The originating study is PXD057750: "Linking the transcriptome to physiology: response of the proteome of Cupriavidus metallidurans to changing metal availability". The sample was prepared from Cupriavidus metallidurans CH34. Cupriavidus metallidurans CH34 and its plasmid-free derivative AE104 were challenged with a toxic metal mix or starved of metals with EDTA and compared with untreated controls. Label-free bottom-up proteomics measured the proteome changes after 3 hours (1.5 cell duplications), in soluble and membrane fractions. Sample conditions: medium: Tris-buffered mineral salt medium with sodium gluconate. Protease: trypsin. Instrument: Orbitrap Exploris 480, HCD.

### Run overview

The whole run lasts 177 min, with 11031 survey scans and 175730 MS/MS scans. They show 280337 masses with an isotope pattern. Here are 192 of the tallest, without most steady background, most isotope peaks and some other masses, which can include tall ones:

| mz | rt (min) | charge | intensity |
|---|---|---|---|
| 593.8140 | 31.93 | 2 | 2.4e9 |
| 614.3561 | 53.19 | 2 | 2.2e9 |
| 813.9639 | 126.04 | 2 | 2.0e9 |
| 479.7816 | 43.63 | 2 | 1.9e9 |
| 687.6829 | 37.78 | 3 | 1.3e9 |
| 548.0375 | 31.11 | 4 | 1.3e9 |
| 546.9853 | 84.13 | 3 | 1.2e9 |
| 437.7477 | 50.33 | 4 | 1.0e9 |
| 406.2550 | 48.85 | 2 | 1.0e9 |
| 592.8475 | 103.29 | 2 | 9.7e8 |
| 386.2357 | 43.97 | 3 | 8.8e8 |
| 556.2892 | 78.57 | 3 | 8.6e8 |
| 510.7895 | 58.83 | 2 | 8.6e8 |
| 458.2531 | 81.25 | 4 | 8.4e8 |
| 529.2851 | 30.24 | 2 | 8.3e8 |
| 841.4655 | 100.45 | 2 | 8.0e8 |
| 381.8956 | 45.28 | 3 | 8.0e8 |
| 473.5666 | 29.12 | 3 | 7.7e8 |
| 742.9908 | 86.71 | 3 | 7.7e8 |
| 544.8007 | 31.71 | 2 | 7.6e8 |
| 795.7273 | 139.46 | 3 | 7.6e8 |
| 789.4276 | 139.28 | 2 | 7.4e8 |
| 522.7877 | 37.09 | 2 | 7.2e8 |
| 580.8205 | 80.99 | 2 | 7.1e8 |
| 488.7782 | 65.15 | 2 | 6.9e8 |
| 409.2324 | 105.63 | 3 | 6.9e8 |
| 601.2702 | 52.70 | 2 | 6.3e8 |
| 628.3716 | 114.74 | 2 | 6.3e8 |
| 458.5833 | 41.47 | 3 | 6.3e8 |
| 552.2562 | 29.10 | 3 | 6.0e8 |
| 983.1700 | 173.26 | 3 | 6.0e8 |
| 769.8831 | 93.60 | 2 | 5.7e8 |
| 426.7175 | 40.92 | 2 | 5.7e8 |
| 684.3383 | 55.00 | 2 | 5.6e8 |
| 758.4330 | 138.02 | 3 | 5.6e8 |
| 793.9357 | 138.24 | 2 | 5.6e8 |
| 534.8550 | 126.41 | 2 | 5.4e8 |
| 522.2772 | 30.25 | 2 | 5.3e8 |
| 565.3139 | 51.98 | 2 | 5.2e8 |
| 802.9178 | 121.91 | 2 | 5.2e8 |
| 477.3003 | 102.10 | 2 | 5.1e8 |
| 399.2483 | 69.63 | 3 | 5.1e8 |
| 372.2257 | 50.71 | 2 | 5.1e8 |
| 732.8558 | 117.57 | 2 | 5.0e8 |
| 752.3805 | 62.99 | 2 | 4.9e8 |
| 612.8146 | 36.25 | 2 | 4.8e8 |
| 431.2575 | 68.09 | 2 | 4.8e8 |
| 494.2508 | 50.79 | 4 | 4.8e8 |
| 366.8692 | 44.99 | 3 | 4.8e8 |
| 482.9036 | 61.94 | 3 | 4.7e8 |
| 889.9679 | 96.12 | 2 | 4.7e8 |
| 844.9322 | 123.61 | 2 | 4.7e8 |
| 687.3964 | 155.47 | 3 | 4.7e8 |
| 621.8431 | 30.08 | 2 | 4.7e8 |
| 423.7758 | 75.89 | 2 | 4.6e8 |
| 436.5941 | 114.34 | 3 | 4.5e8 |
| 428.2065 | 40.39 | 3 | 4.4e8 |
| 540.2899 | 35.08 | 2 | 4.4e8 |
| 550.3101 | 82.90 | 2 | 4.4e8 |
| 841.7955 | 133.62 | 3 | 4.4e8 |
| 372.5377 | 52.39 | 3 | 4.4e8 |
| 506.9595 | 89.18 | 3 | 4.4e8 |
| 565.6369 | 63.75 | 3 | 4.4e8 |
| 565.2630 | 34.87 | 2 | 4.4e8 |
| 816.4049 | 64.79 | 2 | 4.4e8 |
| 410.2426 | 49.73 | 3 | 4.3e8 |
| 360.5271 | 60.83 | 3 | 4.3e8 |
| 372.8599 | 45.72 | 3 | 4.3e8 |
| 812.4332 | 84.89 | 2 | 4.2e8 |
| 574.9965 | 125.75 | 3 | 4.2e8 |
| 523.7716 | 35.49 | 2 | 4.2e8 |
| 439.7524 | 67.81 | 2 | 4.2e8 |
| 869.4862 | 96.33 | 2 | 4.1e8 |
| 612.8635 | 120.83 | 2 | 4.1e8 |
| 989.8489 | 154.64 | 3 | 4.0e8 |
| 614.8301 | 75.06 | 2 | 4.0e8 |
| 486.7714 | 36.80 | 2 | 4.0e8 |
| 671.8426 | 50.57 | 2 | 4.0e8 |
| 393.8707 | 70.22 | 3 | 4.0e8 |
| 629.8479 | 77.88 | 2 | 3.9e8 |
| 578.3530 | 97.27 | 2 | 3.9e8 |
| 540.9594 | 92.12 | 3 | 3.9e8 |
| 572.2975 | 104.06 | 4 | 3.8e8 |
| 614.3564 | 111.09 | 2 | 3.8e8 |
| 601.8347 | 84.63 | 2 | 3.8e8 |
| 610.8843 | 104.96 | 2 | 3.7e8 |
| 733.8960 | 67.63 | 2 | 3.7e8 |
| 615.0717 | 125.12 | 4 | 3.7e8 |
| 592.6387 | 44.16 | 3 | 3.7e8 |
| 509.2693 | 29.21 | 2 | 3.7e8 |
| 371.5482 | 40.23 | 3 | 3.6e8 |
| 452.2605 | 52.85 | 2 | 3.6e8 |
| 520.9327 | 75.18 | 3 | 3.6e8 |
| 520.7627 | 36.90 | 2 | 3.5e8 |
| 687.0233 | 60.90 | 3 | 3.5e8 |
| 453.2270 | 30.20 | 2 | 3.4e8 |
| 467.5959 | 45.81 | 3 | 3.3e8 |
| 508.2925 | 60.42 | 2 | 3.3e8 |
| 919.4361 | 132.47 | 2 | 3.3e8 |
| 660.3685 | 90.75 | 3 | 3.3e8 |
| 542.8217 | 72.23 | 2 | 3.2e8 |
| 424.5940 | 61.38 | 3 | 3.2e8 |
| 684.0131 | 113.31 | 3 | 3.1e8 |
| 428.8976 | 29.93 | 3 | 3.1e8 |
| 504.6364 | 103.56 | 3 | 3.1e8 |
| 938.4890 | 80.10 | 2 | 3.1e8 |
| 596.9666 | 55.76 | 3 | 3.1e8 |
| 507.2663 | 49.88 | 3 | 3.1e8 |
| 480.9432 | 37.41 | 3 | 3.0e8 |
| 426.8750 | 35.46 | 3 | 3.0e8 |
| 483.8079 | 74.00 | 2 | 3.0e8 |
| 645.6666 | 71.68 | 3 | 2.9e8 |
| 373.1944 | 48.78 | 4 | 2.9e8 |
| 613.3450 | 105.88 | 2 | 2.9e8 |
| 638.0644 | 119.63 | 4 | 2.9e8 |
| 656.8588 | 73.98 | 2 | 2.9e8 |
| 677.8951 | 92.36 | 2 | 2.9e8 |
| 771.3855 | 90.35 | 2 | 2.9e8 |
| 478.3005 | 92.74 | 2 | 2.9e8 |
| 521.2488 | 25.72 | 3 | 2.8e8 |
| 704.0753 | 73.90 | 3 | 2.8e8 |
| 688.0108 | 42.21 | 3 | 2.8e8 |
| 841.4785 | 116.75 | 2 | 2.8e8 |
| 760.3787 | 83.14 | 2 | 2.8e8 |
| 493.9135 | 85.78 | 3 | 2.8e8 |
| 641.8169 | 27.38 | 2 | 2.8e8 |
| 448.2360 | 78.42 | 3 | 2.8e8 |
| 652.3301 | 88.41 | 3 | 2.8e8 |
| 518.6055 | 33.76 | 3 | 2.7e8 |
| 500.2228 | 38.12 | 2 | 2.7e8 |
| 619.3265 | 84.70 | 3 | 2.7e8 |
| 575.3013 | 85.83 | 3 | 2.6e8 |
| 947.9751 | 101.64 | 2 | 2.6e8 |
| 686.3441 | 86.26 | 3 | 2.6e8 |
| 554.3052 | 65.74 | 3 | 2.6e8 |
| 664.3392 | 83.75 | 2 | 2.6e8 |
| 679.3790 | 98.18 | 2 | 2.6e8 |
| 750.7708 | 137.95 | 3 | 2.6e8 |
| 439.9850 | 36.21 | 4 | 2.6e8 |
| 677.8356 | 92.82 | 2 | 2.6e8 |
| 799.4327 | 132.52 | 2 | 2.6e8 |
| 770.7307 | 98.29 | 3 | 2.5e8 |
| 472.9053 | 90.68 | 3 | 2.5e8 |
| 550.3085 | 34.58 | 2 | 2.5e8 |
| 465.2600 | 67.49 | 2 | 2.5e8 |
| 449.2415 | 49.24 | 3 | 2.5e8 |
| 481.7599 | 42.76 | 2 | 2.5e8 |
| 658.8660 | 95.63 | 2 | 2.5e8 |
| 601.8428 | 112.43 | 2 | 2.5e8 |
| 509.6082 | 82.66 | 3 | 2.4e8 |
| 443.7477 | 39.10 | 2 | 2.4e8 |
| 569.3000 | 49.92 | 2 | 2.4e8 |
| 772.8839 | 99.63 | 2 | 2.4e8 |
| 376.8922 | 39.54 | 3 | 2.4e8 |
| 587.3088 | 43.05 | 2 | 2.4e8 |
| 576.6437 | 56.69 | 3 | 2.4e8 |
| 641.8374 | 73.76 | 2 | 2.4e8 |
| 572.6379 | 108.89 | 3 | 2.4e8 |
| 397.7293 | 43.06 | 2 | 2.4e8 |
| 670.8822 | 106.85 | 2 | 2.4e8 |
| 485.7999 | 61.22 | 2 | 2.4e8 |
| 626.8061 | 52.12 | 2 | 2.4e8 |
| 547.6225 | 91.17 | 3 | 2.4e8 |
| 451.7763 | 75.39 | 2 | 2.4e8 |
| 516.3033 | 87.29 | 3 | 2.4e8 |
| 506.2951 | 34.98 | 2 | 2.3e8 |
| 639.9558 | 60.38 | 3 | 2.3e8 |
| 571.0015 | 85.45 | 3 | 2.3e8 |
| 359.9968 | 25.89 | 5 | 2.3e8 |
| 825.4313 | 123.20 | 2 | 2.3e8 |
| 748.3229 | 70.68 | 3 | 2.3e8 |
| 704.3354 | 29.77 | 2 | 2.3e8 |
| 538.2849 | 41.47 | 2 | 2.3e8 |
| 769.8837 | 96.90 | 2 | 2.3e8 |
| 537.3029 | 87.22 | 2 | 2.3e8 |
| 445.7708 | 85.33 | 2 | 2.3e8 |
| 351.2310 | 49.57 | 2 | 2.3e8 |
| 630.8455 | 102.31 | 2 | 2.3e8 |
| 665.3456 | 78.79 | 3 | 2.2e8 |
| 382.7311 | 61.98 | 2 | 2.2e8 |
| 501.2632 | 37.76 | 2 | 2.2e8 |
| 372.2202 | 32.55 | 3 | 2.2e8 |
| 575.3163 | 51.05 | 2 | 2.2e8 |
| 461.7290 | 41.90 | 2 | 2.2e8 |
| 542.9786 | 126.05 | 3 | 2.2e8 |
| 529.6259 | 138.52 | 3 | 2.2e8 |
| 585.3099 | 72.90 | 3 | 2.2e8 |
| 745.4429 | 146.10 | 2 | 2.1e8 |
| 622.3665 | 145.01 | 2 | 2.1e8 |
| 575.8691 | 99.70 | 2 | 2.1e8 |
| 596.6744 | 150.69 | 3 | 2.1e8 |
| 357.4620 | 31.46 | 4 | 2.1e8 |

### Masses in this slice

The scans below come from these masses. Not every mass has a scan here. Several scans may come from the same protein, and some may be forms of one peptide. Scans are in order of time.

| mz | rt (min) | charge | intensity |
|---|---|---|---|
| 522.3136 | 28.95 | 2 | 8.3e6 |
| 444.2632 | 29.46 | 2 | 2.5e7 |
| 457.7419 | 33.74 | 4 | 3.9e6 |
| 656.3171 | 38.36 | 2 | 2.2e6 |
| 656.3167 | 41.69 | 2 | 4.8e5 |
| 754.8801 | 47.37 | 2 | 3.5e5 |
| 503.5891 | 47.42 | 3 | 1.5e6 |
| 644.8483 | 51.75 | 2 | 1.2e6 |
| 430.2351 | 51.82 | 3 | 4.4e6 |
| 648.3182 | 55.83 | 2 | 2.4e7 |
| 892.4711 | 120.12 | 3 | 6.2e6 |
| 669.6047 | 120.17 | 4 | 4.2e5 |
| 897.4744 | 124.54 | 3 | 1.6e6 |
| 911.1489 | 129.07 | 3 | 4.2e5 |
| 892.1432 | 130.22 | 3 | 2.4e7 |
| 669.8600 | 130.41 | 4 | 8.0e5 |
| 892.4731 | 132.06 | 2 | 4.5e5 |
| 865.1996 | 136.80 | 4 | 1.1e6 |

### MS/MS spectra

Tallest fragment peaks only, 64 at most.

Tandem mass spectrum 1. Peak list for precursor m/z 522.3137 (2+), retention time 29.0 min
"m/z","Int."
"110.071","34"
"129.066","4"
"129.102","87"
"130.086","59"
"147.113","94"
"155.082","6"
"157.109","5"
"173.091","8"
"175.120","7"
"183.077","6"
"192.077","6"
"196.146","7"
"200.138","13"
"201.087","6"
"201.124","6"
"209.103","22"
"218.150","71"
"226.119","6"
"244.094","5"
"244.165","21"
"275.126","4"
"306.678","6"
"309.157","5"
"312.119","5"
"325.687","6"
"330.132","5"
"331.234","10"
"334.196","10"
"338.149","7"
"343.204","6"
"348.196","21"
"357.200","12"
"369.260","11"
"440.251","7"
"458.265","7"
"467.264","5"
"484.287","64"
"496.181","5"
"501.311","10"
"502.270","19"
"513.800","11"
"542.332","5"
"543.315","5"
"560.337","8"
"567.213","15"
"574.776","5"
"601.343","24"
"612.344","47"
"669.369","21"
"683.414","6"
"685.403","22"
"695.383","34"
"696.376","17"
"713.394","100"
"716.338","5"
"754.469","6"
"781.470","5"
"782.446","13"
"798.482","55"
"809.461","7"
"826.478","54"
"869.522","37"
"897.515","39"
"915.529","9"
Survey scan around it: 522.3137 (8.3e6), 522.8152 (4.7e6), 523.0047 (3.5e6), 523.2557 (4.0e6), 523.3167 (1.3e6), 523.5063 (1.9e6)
Hits:
1. RLVDQTLAK, very high, 99%
From: Glutamate/aspartate transport protein (ABC superfamily, peri_bind) high affinity periplasmic solute-binding protein (gltI, Q1LEI1)
Peak labels: 147.11 (y1); 218.15 (y2); 331.23 (y3); 560.34 (y5); 369.26 (b3); 484.29 (b4); 612.34 (b5); 306.68 (b5^2); 713.39 (b6); 357.20 (b6^2); 826.48 (b7); 897.52 (b8); 129.10 (y1-18); 130.09 (y1-17); 200.14 (y2-18); 201.12 (y2-17); 542.33 (y5-18); 543.32 (y5-17); 467.26 (b4-17); 695.38 (b6-18); 348.20 (b6-18^2); 440.25 (b8-18^2); 685.40 (a6); 798.48 (a7); 869.52 (a8); 513.80 (p-17^2); 244.09 (int(DQ))

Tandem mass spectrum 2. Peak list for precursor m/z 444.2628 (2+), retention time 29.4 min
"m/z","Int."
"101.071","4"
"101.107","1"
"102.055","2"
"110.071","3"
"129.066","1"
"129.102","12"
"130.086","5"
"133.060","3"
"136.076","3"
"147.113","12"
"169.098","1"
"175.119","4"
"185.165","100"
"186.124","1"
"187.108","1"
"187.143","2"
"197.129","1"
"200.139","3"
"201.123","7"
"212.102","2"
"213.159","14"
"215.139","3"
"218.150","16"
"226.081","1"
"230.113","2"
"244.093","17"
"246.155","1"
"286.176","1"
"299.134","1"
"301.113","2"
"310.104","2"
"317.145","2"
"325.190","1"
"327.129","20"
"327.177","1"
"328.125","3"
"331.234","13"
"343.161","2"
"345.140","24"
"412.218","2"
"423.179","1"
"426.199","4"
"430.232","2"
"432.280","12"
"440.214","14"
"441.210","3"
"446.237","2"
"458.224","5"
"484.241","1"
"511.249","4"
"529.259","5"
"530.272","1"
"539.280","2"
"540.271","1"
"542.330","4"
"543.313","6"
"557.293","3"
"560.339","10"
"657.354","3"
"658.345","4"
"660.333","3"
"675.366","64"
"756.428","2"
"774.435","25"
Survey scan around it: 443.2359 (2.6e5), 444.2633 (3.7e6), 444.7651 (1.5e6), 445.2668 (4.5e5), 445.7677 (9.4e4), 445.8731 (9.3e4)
Against scan 1, this peptide measures about 156.10 Da lighter. Recurring here: that scan's y1, y2, y3 and y5. Shifted by that mass: that scan's b3 to 213.16 (b2 here), b6 to 557.29 (b5 here).
Hits:
1. LVDQTLAK, very high, 99%
From: Glutamate/aspartate transport protein (ABC superfamily, peri_bind) high affinity periplasmic solute-binding protein (gltI, Q1LEI1)
Peak labels: 147.11 (y1); 218.15 (y2); 331.23 (y3); 432.28 (y4); 560.34 (y5); 675.37 (y6); 774.44 (y7); 213.16 (b2); 557.29 (b5); 129.10 (y1-18); 130.09 (y1-17); 200.14 (y2-18); 201.12 (y2-17); 542.33 (y5-18); 543.31 (y5-17); 657.35 (y6-18); 658.35 (y6-17); 756.43 (y7-18); 539.28 (b5-18); 540.27 (b5-17); 185.17 (a2); 187.14 (int(TL-28)); 197.13 (int(TL-18)); 212.10 (int(QT-18)); 215.14 (int(TL)); 230.11 (int(QT)); 244.09 (int(DQ)); 286.18 (int(TLA)); 327.13 (int(DQT-18)); 343.16 (int(VDQ)); 345.14 (int(DQT)); 458.22 (int(DQTL)); 101.07 (imm(Q)); 101.11 (imm(K))

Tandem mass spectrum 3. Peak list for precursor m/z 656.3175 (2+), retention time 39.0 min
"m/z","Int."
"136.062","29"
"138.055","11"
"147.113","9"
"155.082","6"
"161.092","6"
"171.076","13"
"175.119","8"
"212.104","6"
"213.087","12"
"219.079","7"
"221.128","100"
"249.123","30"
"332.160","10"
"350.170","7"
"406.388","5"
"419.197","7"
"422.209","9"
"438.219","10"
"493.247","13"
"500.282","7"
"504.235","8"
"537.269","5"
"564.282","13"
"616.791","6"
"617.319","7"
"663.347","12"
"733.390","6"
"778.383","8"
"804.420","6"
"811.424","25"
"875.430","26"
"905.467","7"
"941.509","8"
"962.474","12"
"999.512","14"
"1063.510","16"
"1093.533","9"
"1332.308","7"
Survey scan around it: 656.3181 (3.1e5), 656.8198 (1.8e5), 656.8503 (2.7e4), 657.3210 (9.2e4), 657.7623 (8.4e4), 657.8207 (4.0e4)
Hits:
1. TFTSPDVAAM[+15.9949]QK, very high, 99%
From: Glutamate/aspartate transport protein (ABC superfamily, peri_bind) high affinity periplasmic solute-binding protein (gltI, Q1LEI1)
Peak labels: 147.11 (y1); 422.21 (y3); 493.25 (y4); 564.28 (y5); 663.35 (y6); 778.38 (y7); 875.43 (y8); 438.22 (y8^2); 962.47 (y9); 1063.51 (y10); 249.12 (b2); 350.17 (b3); 500.28 (y5-64); 999.51 (y10-64); 332.16 (b3-18); 419.20 (b4-18); 221.13 (a2); 213.09 (int(PD)); 219.08 (int(AM[+15.9949]))

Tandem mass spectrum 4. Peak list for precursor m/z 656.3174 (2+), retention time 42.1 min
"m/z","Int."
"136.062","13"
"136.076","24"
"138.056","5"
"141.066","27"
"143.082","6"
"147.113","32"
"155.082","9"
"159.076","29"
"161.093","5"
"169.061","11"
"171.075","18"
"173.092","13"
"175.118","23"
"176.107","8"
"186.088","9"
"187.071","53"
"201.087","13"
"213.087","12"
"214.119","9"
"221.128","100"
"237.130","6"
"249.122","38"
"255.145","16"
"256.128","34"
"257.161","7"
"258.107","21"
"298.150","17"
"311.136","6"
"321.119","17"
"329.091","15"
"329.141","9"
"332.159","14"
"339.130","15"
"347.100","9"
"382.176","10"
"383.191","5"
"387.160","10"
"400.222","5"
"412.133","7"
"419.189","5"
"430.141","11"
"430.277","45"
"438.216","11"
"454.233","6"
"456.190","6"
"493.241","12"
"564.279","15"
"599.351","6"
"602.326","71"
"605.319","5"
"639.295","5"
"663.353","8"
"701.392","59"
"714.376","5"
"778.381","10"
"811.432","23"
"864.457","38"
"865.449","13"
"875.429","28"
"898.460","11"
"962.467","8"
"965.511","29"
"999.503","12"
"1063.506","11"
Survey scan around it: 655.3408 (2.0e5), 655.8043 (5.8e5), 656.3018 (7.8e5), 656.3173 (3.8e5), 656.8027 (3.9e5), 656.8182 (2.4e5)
The same precursor as scan 3, but 3 min later. The peaks in common include that scan's y4, y5, y6, y7, y8, y8^2, y9 and y10.
Hits:
1. TFTSPDVAAM[+15.9949]QK, very high, 99%
From: Glutamate/aspartate transport protein (ABC superfamily, peri_bind) high affinity periplasmic solute-binding protein (gltI, Q1LEI1)
Peak labels: 147.11 (y1); 493.24 (y4); 564.28 (y5); 663.35 (y6); 778.38 (y7); 875.43 (y8); 438.22 (y8^2); 962.47 (y9); 1063.51 (y10); 249.12 (b2); 257.16 (y2-18); 599.35 (y6-64); 714.38 (y7-64); 811.43 (y8-64); 898.46 (y9-64); 999.50 (y10-64); 332.16 (b3-18); 419.19 (b4-18); 221.13 (a2); 383.19 (int(PDVA))
Likely co-fragmented peptide: EGC[+57.0215]TYVGDGVVR [z=2] - 175.12 (y1); 187.07 (b2); 347.10 (b3); 430.28 (y4); 602.33 (y6); 701.39 (y7); 864.46 (y8)

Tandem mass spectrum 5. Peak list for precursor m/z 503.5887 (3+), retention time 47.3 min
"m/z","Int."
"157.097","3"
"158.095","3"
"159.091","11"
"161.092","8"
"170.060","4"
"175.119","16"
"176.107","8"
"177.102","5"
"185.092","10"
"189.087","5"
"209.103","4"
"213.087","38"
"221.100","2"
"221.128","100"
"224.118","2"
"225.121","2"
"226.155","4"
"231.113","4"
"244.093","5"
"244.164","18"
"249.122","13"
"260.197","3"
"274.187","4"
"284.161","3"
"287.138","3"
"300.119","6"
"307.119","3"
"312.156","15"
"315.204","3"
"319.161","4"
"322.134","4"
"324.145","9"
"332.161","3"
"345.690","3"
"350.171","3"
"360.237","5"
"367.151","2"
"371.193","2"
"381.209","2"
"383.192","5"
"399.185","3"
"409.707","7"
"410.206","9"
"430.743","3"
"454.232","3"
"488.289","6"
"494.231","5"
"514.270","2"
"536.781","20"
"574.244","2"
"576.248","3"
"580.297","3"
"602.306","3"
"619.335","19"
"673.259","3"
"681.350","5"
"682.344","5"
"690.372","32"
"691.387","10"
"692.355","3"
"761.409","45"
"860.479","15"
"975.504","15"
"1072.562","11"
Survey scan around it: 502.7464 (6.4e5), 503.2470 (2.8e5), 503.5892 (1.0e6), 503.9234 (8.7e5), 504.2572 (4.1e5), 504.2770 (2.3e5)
Against scan 3, the neutral mass is about 197.12 Da heavier. Shared peaks include that scan's b2 and b3. Shifted by that mass: scan 3's y3 to 619.34 (y4 here), y4 to 690.37 (y5 here), y5 to 761.41 (y6 here), y6 to 860.48 (y7 here), y7 to 975.50 (y8 here).
Hits:
1. TFTSPDVAAMQK[+57.0215]R, high, 90%
From: Glutamate/aspartate transport protein (ABC superfamily, peri_bind) high affinity periplasmic solute-binding protein (gltI, Q1LEI1)
Peak labels: 175.12 (y1); 360.24 (y2); 488.29 (y3); 619.34 (y4); 690.37 (y5); 345.69 (y5^2); 761.41 (y6); 381.21 (y6^2); 860.48 (y7); 430.74 (y7^2); 975.50 (y8); 1072.56 (y9); 536.78 (y9^2); 580.30 (y10^2); 249.12 (b2); 350.17 (b3); 158.10 (y1-17); 602.31 (y4-17); 231.11 (b2-18); 332.16 (b3-18); 221.13 (a2); 157.10 (int(SP-28)); 161.09 (int(TS-28)); 185.09 (int(SP)); 189.09 (int(TS)); 213.09 (int(PD)); 300.12 (int(SPD)); 312.16 (int(PDV)); 383.19 (int(PDVA)); 399.19 (int(SPDV)); 454.23 (int(PDVAA))

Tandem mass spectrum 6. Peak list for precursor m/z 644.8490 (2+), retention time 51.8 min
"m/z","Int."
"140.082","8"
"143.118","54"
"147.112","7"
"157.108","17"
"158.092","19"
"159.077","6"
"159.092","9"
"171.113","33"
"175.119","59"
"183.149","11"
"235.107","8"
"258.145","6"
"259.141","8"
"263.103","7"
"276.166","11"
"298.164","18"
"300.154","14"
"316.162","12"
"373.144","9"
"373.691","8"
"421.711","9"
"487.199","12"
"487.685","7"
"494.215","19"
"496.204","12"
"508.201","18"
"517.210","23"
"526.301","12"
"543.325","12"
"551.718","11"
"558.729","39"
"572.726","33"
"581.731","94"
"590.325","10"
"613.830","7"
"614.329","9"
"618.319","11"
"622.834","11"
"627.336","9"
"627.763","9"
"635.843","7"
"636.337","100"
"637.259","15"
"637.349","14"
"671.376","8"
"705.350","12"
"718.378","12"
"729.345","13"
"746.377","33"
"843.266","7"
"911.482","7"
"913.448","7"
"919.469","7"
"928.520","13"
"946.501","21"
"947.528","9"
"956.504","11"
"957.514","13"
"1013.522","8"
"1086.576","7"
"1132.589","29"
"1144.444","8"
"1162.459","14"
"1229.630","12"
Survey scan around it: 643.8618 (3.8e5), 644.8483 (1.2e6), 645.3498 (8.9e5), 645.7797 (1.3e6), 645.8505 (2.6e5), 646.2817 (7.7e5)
Hits:
1. RWFQQPIGTR, very high, 99%
From: Glutamate/aspartate transport protein (ABC superfamily, peri_bind) high affinity periplasmic solute-binding protein (gltI, Q1LEI1)
Peak labels: 175.12 (y1); 276.17 (y2); 543.33 (y5); 671.38 (y6); 946.50 (y8); 1132.59 (y9); 618.32 (b4); 746.38 (b5); 373.69 (b5^2); 956.50 (b7); 1013.52 (b8); 157.11 (y1-18); 158.09 (y1-17); 259.14 (y2-17); 316.16 (y3-17); 526.30 (y5-17); 729.35 (b5-17); 718.38 (a5); 928.52 (a7); 635.84 (p-18^2); 636.34 (p-17^2); 159.09 (imm(W)); 957.51 (b7 iso1)

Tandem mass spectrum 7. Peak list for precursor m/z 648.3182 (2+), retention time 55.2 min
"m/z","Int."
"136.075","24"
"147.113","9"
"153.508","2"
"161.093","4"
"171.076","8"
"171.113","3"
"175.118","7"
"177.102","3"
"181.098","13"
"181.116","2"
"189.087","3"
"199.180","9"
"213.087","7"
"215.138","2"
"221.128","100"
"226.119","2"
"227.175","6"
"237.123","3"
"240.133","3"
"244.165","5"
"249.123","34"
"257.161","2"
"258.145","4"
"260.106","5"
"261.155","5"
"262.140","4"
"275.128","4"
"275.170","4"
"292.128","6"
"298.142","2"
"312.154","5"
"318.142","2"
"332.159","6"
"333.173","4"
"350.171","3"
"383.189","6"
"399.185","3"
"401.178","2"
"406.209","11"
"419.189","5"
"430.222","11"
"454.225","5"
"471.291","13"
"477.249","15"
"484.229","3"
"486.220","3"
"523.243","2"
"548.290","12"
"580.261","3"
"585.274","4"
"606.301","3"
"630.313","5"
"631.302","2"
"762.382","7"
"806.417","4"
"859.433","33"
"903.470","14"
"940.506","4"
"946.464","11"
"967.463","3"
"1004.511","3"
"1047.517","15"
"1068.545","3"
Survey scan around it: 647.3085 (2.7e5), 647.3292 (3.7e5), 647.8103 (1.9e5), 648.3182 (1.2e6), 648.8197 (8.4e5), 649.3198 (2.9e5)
Against scan 4, this peptide measures about 16.00 Da lighter. Shared peaks include scan 4's b2 and y1. Shifted by that mass, divided by the ion's charge: that scan's y4 to 477.25, y5 to 548.29, y7 to 762.38, y8 to 859.43, y8^2 to 430.22.
Hits:
1. TFTSPDVAAMQK, very high, 99%
From: Glutamate/aspartate transport protein (ABC superfamily, peri_bind) high affinity periplasmic solute-binding protein (gltI, Q1LEI1)
Peak labels: 147.11 (y1); 275.17 (y2); 406.21 (y3); 477.25 (y4); 548.29 (y5); 762.38 (y7); 859.43 (y8); 430.22 (y8^2); 946.46 (y9); 1047.52 (y10); 249.12 (b2); 350.17 (b3); 257.16 (y2-18); 258.15 (y2-17); 332.16 (b3-18); 419.19 (b4-18); 221.13 (a2); 161.09 (int(TS-28)); 171.08 (int(TS-18)); 171.11 (int(VA)); 189.09 (int(TS)); 213.09 (int(PD)); 260.11 (int(MQ)); 312.15 (int(PDV)); 383.19 (int(PDVA)); 399.19 (int(SPDV)); 585.27 (int(PDVAAM))

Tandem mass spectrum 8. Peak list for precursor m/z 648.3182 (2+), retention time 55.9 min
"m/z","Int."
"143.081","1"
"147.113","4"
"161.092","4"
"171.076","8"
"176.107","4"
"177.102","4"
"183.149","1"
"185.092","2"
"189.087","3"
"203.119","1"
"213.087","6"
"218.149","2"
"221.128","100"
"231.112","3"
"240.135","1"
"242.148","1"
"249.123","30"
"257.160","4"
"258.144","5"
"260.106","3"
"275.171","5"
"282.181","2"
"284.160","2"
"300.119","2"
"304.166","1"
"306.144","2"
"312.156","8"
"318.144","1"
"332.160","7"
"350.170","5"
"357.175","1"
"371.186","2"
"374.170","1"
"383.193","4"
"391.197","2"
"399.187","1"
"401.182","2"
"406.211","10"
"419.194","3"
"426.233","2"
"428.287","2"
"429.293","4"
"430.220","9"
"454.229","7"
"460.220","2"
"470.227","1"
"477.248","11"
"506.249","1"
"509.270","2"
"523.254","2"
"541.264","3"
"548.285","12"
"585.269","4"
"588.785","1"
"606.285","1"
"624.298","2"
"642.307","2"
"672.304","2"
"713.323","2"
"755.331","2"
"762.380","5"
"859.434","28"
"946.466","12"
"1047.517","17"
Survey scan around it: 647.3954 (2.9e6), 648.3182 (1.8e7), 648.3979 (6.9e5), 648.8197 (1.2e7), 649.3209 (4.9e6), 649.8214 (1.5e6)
The same precursor as scan 7. Recurring here: scan 7's y3, y4, y5, y7, y8, y8^2, y9 and y10.
Hits:
1. TFTSPDVAAMQK, very high, 99%
From: Glutamate/aspartate transport protein (ABC superfamily, peri_bind) high affinity periplasmic solute-binding protein (gltI, Q1LEI1)
Peak labels: 147.11 (y1); 275.17 (y2); 406.21 (y3); 477.25 (y4); 548.29 (y5); 762.38 (y7); 859.43 (y8); 430.22 (y8^2); 946.47 (y9); 1047.52 (y10); 249.12 (b2); 350.17 (b3); 257.16 (y2-18); 258.14 (y2-17); 460.22 (y4-17); 588.79 (y11-18^2); 231.11 (b2-18); 332.16 (b3-18); 419.19 (b4-18); 221.13 (a2); 143.08 (int(AA)); 161.09 (int(TS-28)); 171.08 (int(TS-18)); 185.09 (int(SP)); 189.09 (int(TS)); 213.09 (int(PD)); 242.15 (int(VAA)); 260.11 (int(MQ)); 300.12 (int(SPD)); 312.16 (int(PDV)); 357.18 (int(DVAA)); 383.19 (int(PDVA)); 399.19 (int(SPDV)); 454.23 (int(PDVAA)); 585.27 (int(PDVAAM))

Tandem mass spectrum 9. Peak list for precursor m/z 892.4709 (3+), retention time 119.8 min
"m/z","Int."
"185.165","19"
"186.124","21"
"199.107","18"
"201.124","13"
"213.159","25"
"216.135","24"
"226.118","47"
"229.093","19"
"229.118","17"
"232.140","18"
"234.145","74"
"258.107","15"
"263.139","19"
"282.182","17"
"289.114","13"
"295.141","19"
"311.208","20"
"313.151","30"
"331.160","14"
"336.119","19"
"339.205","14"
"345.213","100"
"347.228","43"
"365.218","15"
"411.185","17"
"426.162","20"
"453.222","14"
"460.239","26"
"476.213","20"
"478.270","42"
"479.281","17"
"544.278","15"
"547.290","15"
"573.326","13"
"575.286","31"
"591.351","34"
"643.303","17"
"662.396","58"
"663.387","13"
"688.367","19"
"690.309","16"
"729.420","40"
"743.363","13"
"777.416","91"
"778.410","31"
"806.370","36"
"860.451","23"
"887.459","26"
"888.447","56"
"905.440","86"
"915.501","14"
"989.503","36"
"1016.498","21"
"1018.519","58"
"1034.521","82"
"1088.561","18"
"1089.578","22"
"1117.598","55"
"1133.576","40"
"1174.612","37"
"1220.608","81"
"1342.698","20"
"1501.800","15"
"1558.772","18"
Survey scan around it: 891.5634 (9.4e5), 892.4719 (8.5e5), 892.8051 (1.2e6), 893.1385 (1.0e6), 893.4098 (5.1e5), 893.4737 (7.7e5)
Hits:
1. SKDPSQYVIVGPALSVEQN[+0.9840]ALMLSK, very high, 99%
From: Glutamate/aspartate transport protein (ABC superfamily, peri_bind) high affinity periplasmic solute-binding protein (gltI, Q1LEI1)
Peak labels: 234.15 (y2); 347.23 (y3); 478.27 (y4); 591.35 (y5); 662.40 (y6); 777.42 (y7); 1034.52 (y9); 1133.58 (y10); 1220.61 (y11); 1501.80 (y14); 216.14 (b2); 331.16 (b3); 643.30 (b6); 806.37 (b7); 905.44 (b8); 453.22 (b8^2); 1018.52 (b9); 1117.60 (b10); 1174.61 (b11); 1342.70 (b13); 887.46 (y8-18); 888.45 (y8-17); 1016.50 (y9-18); 199.11 (b2-17); 313.15 (b3-18); 411.19 (b4-17); 185.17 (int(VI-28)); 201.12 (int(LS)); 213.16 (int(VI)); 226.12 (int(GPA)); 229.12 (int(VE)); 258.11 (int(EQ)); 263.14 (int(YV)); 282.18 (int(PAL)); 339.21 (int(GPAL)); 476.21 (int(PSQY)); 575.29 (int(PSQYV)); 688.37 (int(PSQYVI))

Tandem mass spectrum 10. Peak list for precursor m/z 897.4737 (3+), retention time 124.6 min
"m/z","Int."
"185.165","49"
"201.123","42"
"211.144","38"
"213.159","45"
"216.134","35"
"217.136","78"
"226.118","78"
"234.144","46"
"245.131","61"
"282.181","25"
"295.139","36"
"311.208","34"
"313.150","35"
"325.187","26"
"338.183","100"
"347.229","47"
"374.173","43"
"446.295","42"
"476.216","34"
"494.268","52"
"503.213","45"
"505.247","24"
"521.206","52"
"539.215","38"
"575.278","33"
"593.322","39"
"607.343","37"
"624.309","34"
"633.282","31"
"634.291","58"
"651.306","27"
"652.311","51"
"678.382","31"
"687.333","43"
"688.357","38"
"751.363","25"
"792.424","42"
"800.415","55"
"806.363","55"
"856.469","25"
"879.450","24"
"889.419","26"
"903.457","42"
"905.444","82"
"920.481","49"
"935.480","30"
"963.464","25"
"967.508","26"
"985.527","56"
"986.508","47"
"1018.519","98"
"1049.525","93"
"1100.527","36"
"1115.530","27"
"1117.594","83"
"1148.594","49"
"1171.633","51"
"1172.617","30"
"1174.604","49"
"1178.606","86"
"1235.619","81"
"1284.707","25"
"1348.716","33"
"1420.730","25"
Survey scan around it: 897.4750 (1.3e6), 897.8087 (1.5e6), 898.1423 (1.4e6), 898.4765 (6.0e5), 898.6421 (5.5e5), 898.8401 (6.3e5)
Relative to scan 9, the neutral mass is about 15.01 Da heavier. Shared peaks include scan 9's b2, b7, b8, b9, b10, b11, y2 and y3. Shifted by that mass: that scan's y7 to 792.42, y9 to 1049.53, y10 to 1148.59, y11 to 1235.62.
Hits:
1. SKDPSQYVIVGPALSVEQNALM[+15.9949]LSK, very high, 99%
From: Glutamate/aspartate transport protein (ABC superfamily, peri_bind) high affinity periplasmic solute-binding protein (gltI, Q1LEI1)
Peak labels: 234.14 (y2); 347.23 (y3); 494.27 (y4); 607.34 (y5); 678.38 (y6); 792.42 (y7); 920.48 (y8); 1049.53 (y9); 1148.59 (y10); 1235.62 (y11); 1348.72 (y12); 216.13 (b2); 806.36 (b7); 905.44 (b8); 1018.52 (b9); 1117.59 (b10); 1174.60 (b11); 903.46 (y8-17); 985.53 (y9-64); 1284.71 (y12-64); 1171.63 (y22-18^2); 313.15 (b3-18); 226.12 (int(GPA)); 282.18 (int(PAL)); 325.19 (int(VGPA)); 476.22 (int(PSQY)); 575.28 (int(PSQYV))
Likely co-fragmented peptide: MLEEIGSVDNIGEFIK [z=2] - 245.13 (b2); 374.17 (b3); 503.21 (b4); 935.48 (y8); 1178.61 (y11); 1420.73 (y13)

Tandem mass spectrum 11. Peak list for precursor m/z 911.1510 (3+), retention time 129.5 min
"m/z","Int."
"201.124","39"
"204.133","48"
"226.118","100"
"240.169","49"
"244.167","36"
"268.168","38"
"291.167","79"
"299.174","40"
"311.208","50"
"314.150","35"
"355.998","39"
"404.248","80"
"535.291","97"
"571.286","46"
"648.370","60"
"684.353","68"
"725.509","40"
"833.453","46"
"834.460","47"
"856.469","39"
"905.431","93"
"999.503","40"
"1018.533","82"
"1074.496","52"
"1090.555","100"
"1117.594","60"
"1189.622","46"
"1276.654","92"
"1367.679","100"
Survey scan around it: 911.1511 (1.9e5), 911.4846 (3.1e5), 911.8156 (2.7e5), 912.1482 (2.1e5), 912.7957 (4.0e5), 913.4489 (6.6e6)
Hits: no peptide assigned

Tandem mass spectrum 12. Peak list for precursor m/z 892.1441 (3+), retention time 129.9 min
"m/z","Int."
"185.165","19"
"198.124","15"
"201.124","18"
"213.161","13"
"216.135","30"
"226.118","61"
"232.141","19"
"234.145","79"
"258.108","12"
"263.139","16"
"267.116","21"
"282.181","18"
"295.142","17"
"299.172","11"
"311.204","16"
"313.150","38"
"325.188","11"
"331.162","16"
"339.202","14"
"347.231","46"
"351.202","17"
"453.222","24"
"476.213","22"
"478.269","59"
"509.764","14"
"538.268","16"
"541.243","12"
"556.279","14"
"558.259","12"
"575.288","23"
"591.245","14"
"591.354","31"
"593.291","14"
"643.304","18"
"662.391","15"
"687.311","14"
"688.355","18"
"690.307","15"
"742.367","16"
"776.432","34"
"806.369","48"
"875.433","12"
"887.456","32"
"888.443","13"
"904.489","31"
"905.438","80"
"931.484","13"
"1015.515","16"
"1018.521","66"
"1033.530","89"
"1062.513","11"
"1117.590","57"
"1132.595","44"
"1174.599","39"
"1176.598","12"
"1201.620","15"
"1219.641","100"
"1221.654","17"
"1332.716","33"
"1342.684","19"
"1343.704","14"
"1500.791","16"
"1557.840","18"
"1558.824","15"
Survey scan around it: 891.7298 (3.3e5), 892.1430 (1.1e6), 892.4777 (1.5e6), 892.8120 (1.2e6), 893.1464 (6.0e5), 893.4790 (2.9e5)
Compared with scan 9, this peptide measures about 0.98 Da lighter. The peaks in common include that scan's b10, b11, b13, y2, y3, y4, y5 and y6. Shifted by that mass: scan 9's y7 to 776.43, y9 to 1033.53, y10 to 1132.60, y11 to 1219.64, y14 to 1500.79.
Hits:
1. SKDPSQYVIVGPALSVEQNALMLSK, very high, 99%
From: Glutamate/aspartate transport protein (ABC superfamily, peri_bind) high affinity periplasmic solute-binding protein (gltI, Q1LEI1)
Peak labels: 234.15 (y2); 347.23 (y3); 478.27 (y4); 591.35 (y5); 662.39 (y6); 776.43 (y7); 904.49 (y8); 1033.53 (y9); 1132.60 (y10); 1219.64 (y11); 1332.72 (y12); 1500.79 (y14); 1557.84 (y15); 216.14 (b2); 331.16 (b3); 643.30 (b6); 806.37 (b7); 905.44 (b8); 453.22 (b8^2); 1018.52 (b9); 509.76 (b9^2); 1117.59 (b10); 1174.60 (b11); 1342.68 (b13); 887.46 (y8-17); 1015.52 (y9-18); 1201.62 (y11-18); 198.12 (b2-18); 313.15 (b3-18); 185.17 (int(VI-28)); 201.12 (int(LS)); 213.16 (int(VI)); 226.12 (int(GPA)); 258.11 (int(EQ)); 263.14 (int(YV)); 282.18 (int(PAL)); 299.17 (int(NAL)); 325.19 (int(VGPA)); 339.20 (int(GPAL)); 476.21 (int(PSQY))

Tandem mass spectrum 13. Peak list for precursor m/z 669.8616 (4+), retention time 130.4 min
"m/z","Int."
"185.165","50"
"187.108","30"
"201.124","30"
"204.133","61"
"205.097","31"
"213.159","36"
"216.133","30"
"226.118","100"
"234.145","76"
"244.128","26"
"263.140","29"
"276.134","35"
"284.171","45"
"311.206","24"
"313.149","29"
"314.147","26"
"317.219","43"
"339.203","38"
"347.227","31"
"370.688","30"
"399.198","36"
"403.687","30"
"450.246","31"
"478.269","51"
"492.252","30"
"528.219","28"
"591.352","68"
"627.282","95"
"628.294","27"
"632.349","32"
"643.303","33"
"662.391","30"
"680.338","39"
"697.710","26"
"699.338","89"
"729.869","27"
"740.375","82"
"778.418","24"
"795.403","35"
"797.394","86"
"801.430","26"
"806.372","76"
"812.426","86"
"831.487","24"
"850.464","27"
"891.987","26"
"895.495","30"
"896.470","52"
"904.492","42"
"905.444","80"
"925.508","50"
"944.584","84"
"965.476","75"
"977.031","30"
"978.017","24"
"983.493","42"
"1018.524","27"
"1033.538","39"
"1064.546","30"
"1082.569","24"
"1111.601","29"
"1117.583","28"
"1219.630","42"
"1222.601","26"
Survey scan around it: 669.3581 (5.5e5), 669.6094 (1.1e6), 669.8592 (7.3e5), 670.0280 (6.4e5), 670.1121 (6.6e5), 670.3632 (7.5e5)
Hits:
1. SKDPSQYVIVGPALSVEQNALMLSK selected as M+2, very high, 99%
From: Glutamate/aspartate transport protein (ABC superfamily, peri_bind) high affinity periplasmic solute-binding protein (gltI, Q1LEI1)
Peak labels: 234.15 (y2); 347.23 (y3); 478.27 (y4); 591.35 (y5); 662.39 (y6); 904.49 (y8); 1033.54 (y9); 1219.63 (y11); 216.13 (b2); 643.30 (b6); 806.37 (b7); 403.69 (b7^2); 905.44 (b8); 1018.52 (b9); 1117.58 (b10); 313.15 (b3-18); 812.43 (b16-18^2); 226.12 (int(GPA)); 314.15 (int(QNA)); 339.20 (int(GPAL))

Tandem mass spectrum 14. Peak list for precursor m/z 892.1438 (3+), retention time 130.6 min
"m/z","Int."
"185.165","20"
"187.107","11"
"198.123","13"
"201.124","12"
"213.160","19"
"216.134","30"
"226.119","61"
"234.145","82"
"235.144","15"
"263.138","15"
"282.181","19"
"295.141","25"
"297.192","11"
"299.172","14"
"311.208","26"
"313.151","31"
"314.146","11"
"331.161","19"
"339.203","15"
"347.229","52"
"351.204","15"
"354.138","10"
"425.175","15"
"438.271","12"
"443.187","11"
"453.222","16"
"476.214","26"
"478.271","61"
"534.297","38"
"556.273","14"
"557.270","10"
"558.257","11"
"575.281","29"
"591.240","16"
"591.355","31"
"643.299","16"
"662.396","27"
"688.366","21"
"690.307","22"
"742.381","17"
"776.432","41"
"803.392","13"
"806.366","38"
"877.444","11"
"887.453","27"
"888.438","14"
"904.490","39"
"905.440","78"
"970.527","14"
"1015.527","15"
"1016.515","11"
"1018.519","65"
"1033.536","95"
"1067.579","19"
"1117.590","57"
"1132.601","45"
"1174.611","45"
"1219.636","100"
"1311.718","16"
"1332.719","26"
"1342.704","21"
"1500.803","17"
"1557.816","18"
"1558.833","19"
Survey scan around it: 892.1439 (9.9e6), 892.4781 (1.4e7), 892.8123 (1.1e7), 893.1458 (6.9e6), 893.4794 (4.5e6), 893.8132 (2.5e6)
The same precursor as scan 12. Recurring here: scan 12's y7, y8, y9, y10, y11, y12, y14 and y15.
Hits:
1. SKDPSQYVIVGPALSVEQNALMLSK, very high, 99%
From: Glutamate/aspartate transport protein (ABC superfamily, peri_bind) high affinity periplasmic solute-binding protein (gltI, Q1LEI1)
Peak labels: 234.15 (y2); 347.23 (y3); 478.27 (y4); 591.36 (y5); 662.40 (y6); 776.43 (y7); 904.49 (y8); 1033.54 (y9); 1132.60 (y10); 1219.64 (y11); 1332.72 (y12); 1500.80 (y14); 1557.82 (y15); 216.13 (b2); 331.16 (b3); 643.30 (b6); 806.37 (b7); 905.44 (b8); 453.22 (b8^2); 1018.52 (b9); 1117.59 (b10); 1174.61 (b11); 1342.70 (b13); 1015.53 (y9-18); 1016.52 (y9-17); 198.12 (b2-18); 313.15 (b3-18); 877.44 (a8); 185.17 (int(VI-28)); 187.11 (int(SV)); 201.12 (int(LS)); 213.16 (int(VI)); 226.12 (int(GPA)); 235.14 (int(YV-28)); 263.14 (int(YV)); 282.18 (int(PAL)); 299.17 (int(NAL)); 314.15 (int(QNA)); 339.20 (int(GPAL)); 443.19 (int(EQNA)); 476.21 (int(PSQY)); 575.28 (int(PSQYV)); 688.37 (int(PSQYVI)); 1558.83 (y15 iso1)

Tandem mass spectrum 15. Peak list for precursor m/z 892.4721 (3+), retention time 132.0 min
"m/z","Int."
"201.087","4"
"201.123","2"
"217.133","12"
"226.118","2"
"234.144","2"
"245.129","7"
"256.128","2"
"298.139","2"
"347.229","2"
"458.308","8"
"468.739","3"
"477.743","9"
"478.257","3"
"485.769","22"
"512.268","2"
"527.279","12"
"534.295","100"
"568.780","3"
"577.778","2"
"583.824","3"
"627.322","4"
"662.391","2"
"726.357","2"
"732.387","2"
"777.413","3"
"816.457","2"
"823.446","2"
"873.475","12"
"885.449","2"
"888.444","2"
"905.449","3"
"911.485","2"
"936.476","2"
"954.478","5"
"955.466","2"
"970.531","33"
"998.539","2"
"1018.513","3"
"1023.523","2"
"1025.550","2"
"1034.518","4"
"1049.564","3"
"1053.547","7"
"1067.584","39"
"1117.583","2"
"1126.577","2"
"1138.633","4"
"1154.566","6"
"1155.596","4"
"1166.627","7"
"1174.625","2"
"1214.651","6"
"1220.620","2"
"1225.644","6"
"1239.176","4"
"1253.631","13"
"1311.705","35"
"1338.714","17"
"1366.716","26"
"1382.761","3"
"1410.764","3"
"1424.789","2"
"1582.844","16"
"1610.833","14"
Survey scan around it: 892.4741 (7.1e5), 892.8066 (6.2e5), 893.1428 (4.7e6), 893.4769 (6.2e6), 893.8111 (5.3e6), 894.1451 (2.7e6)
The same precursor as scan 9, but 12 min later. The peaks in common include that scan's b10, b11, y2, y3, y6, y7, y9 and y11.
Hits:
1. SKDPSQYVIVGPALSVEQN[+0.9840]ALMLSK, high, 85%
From: Glutamate/aspartate transport protein (ABC superfamily, peri_bind) high affinity periplasmic solute-binding protein (gltI, Q1LEI1)
Peak labels: 234.14 (y2); 347.23 (y3); 662.39 (y6); 777.41 (y7); 1034.52 (y9); 1220.62 (y11); 905.45 (b8); 1018.51 (b9); 1117.58 (b10); 1174.63 (b11); 888.44 (y8-17); 1253.63 (b12-18); 627.32 (b12-18^2)

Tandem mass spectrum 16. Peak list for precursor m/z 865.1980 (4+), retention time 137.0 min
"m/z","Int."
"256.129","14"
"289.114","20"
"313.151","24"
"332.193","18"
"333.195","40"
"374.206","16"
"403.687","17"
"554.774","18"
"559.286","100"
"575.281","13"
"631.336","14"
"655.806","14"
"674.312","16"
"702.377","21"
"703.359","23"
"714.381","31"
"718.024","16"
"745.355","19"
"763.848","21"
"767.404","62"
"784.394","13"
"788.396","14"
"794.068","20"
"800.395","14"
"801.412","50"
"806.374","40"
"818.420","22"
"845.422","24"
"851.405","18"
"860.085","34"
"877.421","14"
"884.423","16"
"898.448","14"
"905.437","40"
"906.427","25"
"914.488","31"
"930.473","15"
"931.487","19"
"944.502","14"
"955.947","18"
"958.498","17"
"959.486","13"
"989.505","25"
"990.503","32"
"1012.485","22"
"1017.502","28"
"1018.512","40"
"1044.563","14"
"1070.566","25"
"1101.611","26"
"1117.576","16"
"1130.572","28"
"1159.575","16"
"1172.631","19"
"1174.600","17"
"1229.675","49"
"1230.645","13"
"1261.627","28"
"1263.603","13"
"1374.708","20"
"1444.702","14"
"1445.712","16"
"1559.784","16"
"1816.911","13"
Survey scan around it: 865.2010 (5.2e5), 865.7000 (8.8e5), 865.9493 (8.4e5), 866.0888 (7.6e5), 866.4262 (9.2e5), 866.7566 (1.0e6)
Against scan 12, this peptide measures about 783.35 Da heavier. Shared peaks include that scan's b7, b8, b9, b10 and b11. Moved by the same mass: scan 12's y2 to 1017.50 (y8 here), y3 to 1130.57 (y9 here), y4 to 1261.63 (y10 here), y5 to 1374.71 (y11 here), y7 to 1559.78 (y13 here).
Hits:
1. SKDPSQYVIVGPALSVEQNALMLSK[+57.0215]ADPEWK, high, 90%
From: Glutamate/aspartate transport protein (ABC superfamily, peri_bind) high affinity periplasmic solute-binding protein (gltI, Q1LEI1)
Peak labels: 333.20 (y2); 559.29 (y4); 674.31 (y5); 745.36 (y6); 930.47 (y7); 1017.50 (y8); 1130.57 (y9); 1261.63 (y10); 1374.71 (y11); 1559.78 (y13); 1816.91 (y15); 958.50 (y16^2); 806.37 (b7); 403.69 (b7^2); 905.44 (b8); 1018.51 (b9); 1117.58 (b10); 1174.60 (b11); 714.38 (y12-18^2); 313.15 (b3-18); 575.28 (int(PSQYV))

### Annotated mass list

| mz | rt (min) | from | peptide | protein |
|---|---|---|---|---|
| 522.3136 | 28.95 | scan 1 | RLVDQTLAK | gltI |
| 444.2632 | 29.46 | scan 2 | LVDQTLAK | gltI |
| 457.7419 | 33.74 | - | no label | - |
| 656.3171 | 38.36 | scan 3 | TFTSPDVAAM[+15.9949]QK | gltI |
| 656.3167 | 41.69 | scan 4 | TFTSPDVAAM[+15.9949]QK | gltI |
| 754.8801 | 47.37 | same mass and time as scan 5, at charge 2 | TFTSPDVAAMQK[+57.0215]R | gltI |
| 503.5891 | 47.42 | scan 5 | TFTSPDVAAMQK[+57.0215]R | gltI |
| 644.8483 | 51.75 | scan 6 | RWFQQPIGTR | gltI |
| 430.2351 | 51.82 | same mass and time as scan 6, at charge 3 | RWFQQPIGTR | gltI |
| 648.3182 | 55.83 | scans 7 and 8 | TFTSPDVAAMQK | gltI |
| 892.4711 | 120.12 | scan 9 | SKDPSQYVIVGPALSVEQN[+0.9840]ALMLSK | gltI |
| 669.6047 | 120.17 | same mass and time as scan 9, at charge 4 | SKDPSQYVIVGPALSVEQN[+0.9840]ALMLSK | gltI |
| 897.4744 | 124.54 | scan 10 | SKDPSQYVIVGPALSVEQNALM[+15.9949]LSK | gltI |
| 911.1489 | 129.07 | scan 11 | no label | - |
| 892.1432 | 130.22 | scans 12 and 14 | SKDPSQYVIVGPALSVEQNALMLSK | gltI |
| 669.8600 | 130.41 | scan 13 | SKDPSQYVIVGPALSVEQNALMLSK selected as M+2 | gltI |
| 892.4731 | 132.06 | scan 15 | SKDPSQYVIVGPALSVEQN[+0.9840]ALMLSK | gltI |
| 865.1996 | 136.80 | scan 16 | SKDPSQYVIVGPALSVEQNALMLSK[+57.0215]ADPEWK | gltI |

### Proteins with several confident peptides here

- Scans 1, 2, 3, 4, 5, 6, 7, 8, 9, 10, 12, 13, 14, 15 and 16: 7 peptides of Glutamate/aspartate transport protein (ABC superfamily, peri_bind) high affinity periplasmic solute-binding protein (gltI, Q1LEI1). These scans cover residues 218-279 of its 304 residues.